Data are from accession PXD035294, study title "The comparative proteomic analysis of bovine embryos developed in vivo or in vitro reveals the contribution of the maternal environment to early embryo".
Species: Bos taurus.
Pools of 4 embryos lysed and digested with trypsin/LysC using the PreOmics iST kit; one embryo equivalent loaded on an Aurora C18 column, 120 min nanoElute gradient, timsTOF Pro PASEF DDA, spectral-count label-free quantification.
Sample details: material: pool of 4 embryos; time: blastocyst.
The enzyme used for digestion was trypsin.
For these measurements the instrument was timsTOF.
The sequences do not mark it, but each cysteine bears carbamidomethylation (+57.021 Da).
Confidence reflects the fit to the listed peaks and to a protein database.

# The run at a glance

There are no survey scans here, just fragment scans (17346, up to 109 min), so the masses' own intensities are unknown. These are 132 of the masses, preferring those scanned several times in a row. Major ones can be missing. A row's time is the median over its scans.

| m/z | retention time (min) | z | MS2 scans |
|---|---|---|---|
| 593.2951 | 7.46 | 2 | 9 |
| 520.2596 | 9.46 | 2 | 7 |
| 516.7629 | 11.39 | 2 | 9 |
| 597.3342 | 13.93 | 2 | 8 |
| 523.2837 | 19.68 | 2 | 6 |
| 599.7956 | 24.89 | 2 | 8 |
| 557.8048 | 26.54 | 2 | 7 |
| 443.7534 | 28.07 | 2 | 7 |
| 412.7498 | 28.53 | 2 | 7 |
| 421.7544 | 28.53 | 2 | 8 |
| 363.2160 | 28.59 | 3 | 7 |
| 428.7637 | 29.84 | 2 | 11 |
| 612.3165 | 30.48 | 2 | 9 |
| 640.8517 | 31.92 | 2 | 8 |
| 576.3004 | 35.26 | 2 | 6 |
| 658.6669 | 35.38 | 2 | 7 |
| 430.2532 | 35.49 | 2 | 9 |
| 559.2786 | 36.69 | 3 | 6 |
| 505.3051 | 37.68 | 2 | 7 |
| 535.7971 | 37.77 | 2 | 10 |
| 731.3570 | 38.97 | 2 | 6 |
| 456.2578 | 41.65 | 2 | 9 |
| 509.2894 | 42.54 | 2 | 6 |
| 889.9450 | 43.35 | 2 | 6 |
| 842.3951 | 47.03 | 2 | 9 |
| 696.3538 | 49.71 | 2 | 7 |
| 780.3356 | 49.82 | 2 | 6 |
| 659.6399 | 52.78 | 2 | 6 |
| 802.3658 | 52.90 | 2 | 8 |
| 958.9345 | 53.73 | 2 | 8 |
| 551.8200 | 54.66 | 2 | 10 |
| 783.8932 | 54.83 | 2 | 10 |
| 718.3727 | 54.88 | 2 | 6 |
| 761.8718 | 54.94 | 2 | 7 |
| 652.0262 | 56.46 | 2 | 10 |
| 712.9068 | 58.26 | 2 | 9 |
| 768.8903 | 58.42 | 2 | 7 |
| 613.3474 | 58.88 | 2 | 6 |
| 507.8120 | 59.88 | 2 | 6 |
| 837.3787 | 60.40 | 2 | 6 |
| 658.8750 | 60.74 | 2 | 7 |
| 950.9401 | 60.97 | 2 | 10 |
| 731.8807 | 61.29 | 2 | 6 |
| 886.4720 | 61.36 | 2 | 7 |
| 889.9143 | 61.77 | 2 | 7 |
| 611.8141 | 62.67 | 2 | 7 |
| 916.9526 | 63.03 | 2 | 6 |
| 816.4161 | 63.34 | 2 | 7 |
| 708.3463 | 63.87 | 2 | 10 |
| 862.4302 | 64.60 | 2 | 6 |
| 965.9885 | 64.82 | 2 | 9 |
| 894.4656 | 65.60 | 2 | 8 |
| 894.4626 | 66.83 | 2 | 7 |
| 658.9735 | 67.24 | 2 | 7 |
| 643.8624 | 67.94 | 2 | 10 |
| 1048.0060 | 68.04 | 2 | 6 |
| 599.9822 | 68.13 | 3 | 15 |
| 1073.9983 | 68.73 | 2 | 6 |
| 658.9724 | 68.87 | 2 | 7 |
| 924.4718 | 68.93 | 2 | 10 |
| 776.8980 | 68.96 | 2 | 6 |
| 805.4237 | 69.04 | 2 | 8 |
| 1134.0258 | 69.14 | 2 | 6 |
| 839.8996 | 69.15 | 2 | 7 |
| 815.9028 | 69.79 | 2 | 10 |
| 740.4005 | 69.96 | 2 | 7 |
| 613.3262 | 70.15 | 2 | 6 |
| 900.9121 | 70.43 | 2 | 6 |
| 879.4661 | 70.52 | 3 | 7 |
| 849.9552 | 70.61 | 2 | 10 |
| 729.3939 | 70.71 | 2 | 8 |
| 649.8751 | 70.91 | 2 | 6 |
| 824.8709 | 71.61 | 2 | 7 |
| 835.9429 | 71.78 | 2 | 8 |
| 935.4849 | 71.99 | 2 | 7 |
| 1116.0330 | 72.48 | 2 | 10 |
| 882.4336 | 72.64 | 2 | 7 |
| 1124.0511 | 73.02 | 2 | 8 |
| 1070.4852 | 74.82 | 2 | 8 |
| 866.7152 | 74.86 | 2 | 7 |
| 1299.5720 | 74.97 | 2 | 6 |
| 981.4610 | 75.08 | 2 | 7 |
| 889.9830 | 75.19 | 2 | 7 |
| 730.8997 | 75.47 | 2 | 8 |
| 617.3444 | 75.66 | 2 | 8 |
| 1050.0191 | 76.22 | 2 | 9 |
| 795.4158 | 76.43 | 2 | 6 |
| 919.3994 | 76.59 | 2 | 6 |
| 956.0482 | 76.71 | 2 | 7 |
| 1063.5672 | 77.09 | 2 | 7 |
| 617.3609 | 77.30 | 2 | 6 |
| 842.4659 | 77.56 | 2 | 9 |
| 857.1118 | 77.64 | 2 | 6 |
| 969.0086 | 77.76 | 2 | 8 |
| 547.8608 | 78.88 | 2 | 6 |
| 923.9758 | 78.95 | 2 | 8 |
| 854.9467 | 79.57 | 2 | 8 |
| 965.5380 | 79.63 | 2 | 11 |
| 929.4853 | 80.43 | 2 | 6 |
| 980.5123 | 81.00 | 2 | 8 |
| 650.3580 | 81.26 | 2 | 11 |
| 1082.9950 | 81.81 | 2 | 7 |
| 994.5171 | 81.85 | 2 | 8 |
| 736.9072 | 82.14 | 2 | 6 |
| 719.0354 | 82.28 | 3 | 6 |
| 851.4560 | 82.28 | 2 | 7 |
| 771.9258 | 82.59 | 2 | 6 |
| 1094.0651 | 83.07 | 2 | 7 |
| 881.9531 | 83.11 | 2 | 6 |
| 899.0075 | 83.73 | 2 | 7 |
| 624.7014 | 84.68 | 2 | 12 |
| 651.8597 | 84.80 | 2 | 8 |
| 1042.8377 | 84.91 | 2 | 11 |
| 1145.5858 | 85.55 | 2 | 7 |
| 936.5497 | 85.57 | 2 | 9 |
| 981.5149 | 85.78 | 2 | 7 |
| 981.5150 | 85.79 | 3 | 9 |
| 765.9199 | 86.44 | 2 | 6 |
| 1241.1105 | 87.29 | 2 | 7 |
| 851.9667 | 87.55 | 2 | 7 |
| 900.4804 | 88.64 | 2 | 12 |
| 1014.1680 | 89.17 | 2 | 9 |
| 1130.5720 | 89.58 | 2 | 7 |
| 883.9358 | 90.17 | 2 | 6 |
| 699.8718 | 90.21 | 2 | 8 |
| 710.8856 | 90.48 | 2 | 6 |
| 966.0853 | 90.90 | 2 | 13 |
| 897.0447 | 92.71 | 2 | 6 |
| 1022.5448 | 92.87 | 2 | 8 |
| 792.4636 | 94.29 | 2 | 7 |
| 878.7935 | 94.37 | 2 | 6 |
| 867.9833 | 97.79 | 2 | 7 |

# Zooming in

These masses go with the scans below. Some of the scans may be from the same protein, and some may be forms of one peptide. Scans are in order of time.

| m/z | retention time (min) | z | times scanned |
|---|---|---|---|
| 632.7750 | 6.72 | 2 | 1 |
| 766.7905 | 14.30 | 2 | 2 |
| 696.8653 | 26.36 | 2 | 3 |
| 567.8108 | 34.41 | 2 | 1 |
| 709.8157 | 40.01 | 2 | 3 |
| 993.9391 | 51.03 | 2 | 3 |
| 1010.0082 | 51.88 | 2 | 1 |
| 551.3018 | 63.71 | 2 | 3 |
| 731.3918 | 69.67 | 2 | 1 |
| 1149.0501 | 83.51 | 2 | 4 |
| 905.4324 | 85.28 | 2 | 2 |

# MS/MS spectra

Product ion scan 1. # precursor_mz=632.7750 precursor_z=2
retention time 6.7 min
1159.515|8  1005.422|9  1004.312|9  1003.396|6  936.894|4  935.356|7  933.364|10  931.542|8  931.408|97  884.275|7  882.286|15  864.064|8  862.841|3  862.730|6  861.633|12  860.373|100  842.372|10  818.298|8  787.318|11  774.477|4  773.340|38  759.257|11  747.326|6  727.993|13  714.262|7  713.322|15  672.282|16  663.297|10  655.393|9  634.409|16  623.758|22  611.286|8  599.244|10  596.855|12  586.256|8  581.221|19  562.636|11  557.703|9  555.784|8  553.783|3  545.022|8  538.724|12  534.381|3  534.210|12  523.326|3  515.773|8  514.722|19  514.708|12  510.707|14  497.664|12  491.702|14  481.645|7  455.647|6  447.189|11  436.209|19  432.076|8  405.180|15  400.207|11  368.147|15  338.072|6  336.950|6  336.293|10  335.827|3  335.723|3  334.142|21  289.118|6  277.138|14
Proposed peptides: {"DAFASTSEGHDK": "90%"}
Ions assigned: b3 at 334.14 | b4 at 405.18 | p-H2O^2 at 623.76 | y6 at 672.28 | y7 at 773.34 | y8-H2O at 842.37 | y8 at 860.37 | y9 at 931.41 | b10 at 1003.40

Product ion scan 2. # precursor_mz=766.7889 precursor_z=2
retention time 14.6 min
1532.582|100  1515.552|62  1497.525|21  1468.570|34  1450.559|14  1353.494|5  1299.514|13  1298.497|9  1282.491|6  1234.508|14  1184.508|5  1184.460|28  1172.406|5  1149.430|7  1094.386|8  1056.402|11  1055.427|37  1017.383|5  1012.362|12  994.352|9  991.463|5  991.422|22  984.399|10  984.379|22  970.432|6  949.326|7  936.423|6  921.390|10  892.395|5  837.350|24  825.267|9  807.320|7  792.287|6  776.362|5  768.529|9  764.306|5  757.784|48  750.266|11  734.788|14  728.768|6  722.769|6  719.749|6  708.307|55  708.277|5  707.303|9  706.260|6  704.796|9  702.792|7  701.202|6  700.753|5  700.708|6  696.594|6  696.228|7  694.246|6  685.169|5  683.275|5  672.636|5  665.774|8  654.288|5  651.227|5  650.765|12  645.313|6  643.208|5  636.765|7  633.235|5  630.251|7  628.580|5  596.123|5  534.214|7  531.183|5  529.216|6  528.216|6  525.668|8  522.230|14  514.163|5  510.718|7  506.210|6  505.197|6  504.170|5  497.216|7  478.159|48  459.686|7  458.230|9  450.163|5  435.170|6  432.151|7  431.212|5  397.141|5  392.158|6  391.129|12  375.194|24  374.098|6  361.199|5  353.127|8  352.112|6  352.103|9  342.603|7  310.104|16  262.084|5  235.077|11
Proposed peptides: {"SM(+15.99)NEAM(+31.99)EWMNNK": "20%", "SM(+15.99)NEAMEWM(+31.99)NNK": "10%", "anything else": "70%"}
Ions assigned, assuming the first: b2 at 235.08 | y3 at 375.19 | a4 at 450.16 | b4 at 478.16 | y8^2 at 528.22 | b5-H2O at 531.18 | p-H2O^2 at 757.78 | y7 at 984.40 | y8 at 1055.43 | b9-CH4SO at 1094.39 | y9 at 1184.46 | y10 at 1298.50 | p at 1532.58

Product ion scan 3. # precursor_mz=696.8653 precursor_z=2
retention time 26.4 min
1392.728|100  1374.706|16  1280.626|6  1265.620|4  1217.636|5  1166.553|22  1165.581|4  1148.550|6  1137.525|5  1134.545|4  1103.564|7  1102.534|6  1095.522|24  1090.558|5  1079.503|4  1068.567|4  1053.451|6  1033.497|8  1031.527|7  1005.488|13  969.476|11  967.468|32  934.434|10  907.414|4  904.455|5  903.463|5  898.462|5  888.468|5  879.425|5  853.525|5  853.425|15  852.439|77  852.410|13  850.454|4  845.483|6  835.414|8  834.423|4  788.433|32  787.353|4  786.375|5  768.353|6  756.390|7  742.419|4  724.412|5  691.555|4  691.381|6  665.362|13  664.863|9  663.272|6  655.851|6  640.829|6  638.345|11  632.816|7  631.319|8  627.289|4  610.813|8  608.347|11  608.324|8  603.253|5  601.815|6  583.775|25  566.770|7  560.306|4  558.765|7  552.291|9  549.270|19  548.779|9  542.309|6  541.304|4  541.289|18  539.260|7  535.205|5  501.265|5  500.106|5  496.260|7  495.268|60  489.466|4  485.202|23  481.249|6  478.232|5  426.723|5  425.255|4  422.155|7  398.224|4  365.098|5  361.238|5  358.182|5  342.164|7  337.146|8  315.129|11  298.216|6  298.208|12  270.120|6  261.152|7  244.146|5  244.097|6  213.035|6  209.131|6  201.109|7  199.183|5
Proposed peptides: {"ILAQDPM(+15.99)LPHNK": "99%"}
Ions assigned: a2 at 199.18 | y2 at 261.15 | b3 at 298.22 | int AQD at 315.13 | y7^2 at 426.72 | y4-NH3 at 478.23 | y4 at 495.27 | y9-H2O^2 at 539.26 | b5 at 541.30 | y10^2 at 583.78 | y5 at 608.35 | y11-H2O^2 at 631.32 | b6 at 638.35 | b7-NH3 at 768.35 | y7-NH3 at 835.41 | y7 at 852.44 | b8 at 898.46 | y8-CH4SO at 903.46 | y8 at 967.47 | y9-CH4SO at 1031.53 | y9 at 1095.52 | y10-H2O at 1148.55 | y10 at 1166.55 | p at 1392.73

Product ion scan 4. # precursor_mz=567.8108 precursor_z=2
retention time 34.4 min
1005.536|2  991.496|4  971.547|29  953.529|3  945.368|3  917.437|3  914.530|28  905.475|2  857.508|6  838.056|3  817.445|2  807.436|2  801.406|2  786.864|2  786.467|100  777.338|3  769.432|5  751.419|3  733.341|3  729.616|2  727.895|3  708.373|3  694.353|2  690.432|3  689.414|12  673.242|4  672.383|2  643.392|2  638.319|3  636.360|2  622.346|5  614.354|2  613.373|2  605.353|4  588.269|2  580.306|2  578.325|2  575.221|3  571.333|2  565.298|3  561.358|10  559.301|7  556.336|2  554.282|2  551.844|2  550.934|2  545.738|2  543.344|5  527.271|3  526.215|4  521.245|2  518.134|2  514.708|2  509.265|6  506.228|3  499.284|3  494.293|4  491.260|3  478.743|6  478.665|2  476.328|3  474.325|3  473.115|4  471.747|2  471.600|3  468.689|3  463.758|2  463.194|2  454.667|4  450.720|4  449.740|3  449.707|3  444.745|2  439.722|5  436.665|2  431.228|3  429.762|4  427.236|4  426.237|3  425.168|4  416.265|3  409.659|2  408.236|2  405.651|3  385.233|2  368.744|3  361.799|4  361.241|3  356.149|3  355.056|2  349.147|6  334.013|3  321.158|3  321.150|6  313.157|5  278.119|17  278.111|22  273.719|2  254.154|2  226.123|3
Proposed peptides: {"YGGAPQSLTLK": "99%"}
Ions assigned: b3 at 278.11 | b4 at 349.15 | y3 at 361.24 | y4 at 474.33 | y5-H2O at 543.34 | p-NH3^2 at 559.30 | y5 at 561.36 | y6-NH3 at 672.38 | y6 at 689.41 | y7-NH3 at 769.43 | y7 at 786.47 | y8 at 857.51 | y9 at 914.53 | y10-H2O at 953.53 | y10 at 971.55

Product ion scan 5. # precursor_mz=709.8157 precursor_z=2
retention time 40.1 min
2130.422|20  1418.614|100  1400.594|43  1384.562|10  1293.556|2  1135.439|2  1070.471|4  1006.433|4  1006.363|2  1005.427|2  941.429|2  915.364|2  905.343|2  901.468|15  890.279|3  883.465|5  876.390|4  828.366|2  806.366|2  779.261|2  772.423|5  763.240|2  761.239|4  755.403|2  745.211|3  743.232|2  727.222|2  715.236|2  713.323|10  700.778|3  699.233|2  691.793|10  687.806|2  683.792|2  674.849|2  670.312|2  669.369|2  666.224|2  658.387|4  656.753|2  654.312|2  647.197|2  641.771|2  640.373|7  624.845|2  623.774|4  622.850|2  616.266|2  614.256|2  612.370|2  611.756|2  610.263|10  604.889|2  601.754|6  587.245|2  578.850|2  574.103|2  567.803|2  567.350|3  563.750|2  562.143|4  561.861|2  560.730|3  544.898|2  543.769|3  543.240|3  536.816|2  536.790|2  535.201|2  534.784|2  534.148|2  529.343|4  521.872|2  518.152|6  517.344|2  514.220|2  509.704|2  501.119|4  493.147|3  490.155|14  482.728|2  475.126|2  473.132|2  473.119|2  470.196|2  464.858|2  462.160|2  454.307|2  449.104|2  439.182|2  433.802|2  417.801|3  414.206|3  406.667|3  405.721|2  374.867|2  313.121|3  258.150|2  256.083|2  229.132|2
Proposed peptides: {"NAVEEYVYEM(+15.99)R": "90%"}
Ions assigned: b4 at 414.21 | b5 at 543.24 | y4 at 614.26 | y5 at 713.32 | y6 at 876.39 | y7-CH4SO at 941.43 | y7 at 1005.43 | y8-CH4SO at 1070.47 | p at 1418.61

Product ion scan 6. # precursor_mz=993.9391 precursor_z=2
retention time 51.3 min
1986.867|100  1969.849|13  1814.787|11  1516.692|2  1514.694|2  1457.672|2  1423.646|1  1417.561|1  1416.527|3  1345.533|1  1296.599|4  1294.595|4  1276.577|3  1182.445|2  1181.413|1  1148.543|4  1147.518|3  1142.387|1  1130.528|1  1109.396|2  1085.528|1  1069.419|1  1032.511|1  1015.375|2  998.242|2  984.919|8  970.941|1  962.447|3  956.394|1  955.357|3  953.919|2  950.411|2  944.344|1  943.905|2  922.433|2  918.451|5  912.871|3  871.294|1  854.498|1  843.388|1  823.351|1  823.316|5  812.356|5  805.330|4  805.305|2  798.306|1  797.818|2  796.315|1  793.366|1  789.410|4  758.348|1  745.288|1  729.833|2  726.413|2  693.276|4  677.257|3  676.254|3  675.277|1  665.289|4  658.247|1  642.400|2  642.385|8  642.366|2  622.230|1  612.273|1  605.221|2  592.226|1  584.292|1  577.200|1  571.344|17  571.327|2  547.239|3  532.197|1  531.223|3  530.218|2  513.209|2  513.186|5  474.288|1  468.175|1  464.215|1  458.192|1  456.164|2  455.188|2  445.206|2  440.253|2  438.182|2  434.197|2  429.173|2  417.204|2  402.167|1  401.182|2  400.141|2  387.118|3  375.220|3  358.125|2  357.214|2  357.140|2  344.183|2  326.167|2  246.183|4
Proposed peptides: {"TANDAGYFDNEM(+15.99)APVEVK": "99%"}
Ions assigned: y2 at 246.18 | int PVE at 326.17 | y3-H2O at 357.21 | y3 at 375.22 | b4 at 402.17 | b5-H2O at 455.19 | b5-NH3 at 456.16 | y4 at 474.29 | b6-NH3 at 513.19 | b6 at 530.22 | y5 at 571.34 | y6 at 642.39 | a7 at 665.29 | b7-H2O at 675.28 | b7-NH3 at 676.25 | b7 at 693.28 | y7 at 789.41 | y14^2 at 793.37 | b8-NH3 at 823.32 | y8 at 918.45 | p-H2O^2 at 984.92 | y9 at 1032.51 | b10 at 1069.42 | y10 at 1147.52 | y11-H2O at 1276.58 | y11 at 1294.60 | b13 at 1416.53 | y12 at 1457.67 | y13 at 1514.69 | y16 at 1814.79 | p at 1986.87

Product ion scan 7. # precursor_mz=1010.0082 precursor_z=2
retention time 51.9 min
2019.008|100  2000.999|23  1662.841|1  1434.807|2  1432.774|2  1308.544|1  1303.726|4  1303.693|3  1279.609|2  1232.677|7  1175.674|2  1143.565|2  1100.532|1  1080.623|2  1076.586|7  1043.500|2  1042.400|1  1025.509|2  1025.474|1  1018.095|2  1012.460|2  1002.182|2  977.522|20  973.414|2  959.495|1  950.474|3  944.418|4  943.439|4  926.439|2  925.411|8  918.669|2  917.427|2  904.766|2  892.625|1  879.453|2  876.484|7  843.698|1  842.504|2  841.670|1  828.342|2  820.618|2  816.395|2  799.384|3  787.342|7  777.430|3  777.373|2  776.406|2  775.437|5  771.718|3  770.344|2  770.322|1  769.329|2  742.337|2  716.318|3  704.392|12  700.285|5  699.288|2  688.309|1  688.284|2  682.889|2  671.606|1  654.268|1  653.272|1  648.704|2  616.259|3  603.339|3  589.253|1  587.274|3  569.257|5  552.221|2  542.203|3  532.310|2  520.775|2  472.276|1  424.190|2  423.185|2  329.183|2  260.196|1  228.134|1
Proposed peptides: {"QVETEEAGVVTTATASANLK": "99%"}
Ions assigned: b2 at 228.13 | y2 at 260.20 | a3 at 329.18 | y5 at 532.31 | b5-H2O at 569.26 | b5 at 587.27 | y6 at 603.34 | b6-NH3 at 699.29 | y7 at 704.39 | b6 at 716.32 | b7-H2O at 769.33 | b7-NH3 at 770.32 | y8 at 775.44 | b7 at 787.34 | y9 at 876.48 | b9-H2O at 925.41 | b9 at 943.44 | y10 at 977.52 | b10-NH3 at 1025.47 | y11 at 1076.59 | b11 at 1143.57 | y12 at 1175.67 | y13 at 1232.68 | y14 at 1303.73 | y15 at 1432.77 | y17 at 1662.84

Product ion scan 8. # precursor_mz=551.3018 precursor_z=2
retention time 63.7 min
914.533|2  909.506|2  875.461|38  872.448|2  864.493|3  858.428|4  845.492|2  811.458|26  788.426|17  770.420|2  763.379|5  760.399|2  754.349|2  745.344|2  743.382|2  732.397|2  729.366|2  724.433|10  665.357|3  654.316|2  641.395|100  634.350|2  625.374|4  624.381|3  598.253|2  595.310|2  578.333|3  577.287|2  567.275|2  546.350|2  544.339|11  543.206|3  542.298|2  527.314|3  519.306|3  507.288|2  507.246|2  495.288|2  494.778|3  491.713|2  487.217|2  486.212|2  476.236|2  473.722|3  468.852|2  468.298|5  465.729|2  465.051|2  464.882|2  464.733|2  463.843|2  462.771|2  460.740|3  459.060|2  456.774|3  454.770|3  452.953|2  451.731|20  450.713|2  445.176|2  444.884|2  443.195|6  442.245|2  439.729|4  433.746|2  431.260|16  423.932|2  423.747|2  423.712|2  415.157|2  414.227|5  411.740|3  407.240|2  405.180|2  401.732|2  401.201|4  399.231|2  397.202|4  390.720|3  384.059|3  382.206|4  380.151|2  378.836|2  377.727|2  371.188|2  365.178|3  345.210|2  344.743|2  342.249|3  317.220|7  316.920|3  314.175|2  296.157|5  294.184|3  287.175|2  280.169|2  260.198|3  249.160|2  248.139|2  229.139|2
Proposed peptides: {"(+42.01)-ALSM(+15.99)PLNGLK": "99%"}
Ions assigned: y2 at 260.20 | b3-H2O at 296.16 | b3 at 314.18 | y3 at 317.22 | int PLNG at 382.21 | y4-NH3 at 414.23 | y4 at 431.26 | b4-H2O at 443.20 | y9^2 at 494.78 | int PLNGL at 495.29 | y5-NH3 at 527.31 | p-H2O^2 at 542.30 | y5 at 544.34 | y6-NH3 at 624.38 | y6 at 641.40 | y7-CH4SO at 724.43 | y7 at 788.43 | y8-NH3 at 858.43 | y8 at 875.46

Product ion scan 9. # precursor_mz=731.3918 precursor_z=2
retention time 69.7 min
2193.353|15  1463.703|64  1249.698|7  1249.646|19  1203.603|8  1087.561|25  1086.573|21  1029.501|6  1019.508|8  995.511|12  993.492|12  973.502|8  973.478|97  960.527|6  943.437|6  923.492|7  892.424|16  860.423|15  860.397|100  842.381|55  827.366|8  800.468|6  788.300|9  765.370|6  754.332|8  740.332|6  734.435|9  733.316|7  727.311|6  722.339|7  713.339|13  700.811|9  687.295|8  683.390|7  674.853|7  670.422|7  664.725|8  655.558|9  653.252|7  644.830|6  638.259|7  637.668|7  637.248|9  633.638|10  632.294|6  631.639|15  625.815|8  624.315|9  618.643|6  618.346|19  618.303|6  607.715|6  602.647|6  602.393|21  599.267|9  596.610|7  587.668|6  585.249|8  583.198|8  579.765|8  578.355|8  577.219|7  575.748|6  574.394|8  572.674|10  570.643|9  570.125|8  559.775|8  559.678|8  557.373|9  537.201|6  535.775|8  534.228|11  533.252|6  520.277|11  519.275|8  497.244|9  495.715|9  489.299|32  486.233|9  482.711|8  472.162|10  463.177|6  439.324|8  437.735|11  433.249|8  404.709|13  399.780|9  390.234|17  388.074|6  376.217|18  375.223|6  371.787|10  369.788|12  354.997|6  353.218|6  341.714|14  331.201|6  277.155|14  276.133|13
Proposed peptides: {"VLYLLEPDSGDIK": "99%"}
Ions assigned: y3 at 375.22 | b3 at 376.22 | int LYL at 390.23 | int PDSGD at 472.16 | b4 at 489.30 | y5 at 519.28 | a5 at 574.39 | int PDSGDI at 585.25 | b5 at 602.39 | y7-H2O at 713.34 | y8-H2O at 842.38 | y8 at 860.40 | y9 at 973.48 | y10 at 1086.57 | b10 at 1087.56 | y11 at 1249.65

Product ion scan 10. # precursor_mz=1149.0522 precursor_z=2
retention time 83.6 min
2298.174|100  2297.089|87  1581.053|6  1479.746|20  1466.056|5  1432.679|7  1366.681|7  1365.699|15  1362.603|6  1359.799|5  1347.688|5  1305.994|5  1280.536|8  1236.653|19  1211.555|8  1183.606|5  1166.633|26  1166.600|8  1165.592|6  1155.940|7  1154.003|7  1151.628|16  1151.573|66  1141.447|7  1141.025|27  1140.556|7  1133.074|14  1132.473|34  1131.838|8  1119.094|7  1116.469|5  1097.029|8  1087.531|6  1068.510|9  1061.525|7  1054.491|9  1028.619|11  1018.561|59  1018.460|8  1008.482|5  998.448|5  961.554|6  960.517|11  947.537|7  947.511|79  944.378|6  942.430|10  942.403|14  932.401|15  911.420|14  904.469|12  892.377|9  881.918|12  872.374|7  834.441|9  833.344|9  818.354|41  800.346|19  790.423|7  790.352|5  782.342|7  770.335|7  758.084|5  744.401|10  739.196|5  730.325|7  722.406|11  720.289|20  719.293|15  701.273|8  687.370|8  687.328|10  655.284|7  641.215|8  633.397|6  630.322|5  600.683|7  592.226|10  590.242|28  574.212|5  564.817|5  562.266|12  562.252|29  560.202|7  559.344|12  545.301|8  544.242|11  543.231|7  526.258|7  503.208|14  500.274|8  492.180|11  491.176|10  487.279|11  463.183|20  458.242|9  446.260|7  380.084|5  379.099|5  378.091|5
Proposed peptides: {"DM(+15.99)DLVEVNEAFAPQYLAVEK": "99%"}
Ions assigned: b3 at 378.09 | y4 at 446.26 | a4 at 463.18 | b4 at 491.18 | y5 at 559.34 | a5 at 562.25 | b5 at 590.24 | b6-H2O at 701.27 | b6 at 719.29 | y6 at 722.41 | b7-H2O at 800.35 | b7 at 818.35 | b8 at 932.40 | y8 at 947.51 | y17^2 at 960.52 | y9 at 1018.56 | b10 at 1132.47 | p-NH3^2 at 1140.56 | y11 at 1236.65 | y12-H2O at 1347.69 | y12 at 1365.70 | y13 at 1479.75 | p at 2297.09

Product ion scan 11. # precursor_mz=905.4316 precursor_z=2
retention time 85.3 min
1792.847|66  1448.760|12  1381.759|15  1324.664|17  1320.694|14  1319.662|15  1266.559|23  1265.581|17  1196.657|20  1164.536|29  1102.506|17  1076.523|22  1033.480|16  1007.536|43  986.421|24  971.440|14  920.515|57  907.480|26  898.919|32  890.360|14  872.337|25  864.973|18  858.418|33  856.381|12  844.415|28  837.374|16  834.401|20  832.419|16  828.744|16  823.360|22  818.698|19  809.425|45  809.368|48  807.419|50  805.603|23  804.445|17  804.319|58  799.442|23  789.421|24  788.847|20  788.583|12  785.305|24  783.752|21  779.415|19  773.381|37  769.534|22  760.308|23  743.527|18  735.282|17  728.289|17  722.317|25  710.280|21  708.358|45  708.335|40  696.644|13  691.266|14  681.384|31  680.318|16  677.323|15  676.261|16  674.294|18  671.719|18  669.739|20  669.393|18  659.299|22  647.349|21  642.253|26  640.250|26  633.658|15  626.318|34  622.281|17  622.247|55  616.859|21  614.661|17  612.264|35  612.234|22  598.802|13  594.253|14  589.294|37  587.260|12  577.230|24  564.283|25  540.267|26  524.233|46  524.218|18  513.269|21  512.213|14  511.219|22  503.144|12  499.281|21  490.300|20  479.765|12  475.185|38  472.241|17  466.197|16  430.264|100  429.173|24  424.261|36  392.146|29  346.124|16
Proposed peptides: {"EDTFFYSLVYDPSVK": "99%"}
Ions assigned: b3 at 346.12 | y4 at 430.26 | b4-H2O at 475.19 | int DTFF at 511.22 | a5 at 612.26 | b5-H2O at 622.25 | b5 at 640.25 | y6 at 708.36 | b6-H2O at 785.31 | y7-H2O at 789.42 | y7 at 807.42 | b7-H2O at 872.34 | b7 at 890.36 | y8 at 920.52 | y9 at 1007.54 | b9 at 1102.51 | b10 at 1265.58

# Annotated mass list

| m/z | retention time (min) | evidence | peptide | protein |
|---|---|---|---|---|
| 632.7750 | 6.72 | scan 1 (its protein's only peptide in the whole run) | DAFASTSEGHDK | FAM169A (rests on one peptide) |
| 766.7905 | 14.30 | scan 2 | SM(+15.99)NEAM(+31.99)EWMNNK (only a guess) | HSPA4, if the peptide is right |
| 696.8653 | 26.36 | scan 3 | ILAQDPM(+15.99)LPHNK | a variant or close relative of CDH1 |
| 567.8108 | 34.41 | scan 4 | YGGAPQSLTLK | AP2A1 |
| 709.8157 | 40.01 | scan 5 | NAVEEYVYEM(+15.99)R | HSPA4 |
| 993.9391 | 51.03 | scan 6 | TANDAGYFDNEM(+15.99)APVEVK | ACAA2 |
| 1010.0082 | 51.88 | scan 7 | QVETEEAGVVTTATASANLK | PSIP1 |
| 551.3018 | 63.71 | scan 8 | (+42.01)-ALSM(+15.99)PLNGLK | CLIC4 |
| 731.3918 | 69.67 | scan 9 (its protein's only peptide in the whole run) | VLYLLEPDSGDIK | UTP20 (rests on one peptide) |
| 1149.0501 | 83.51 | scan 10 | DM(+15.99)DLVEVNEAFAPQYLAVEK | ACAA2 |
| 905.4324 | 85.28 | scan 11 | EDTFFYSLVYDPSVK | MTA3 |

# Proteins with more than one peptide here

- Scans 6 and 10: 2 peptides of 3-ketoacyl-CoA thiolase, mitochondrial (ACAA2, Q3T0R7). These scans cover residues 192-209 and 313-332 of its 397 residues.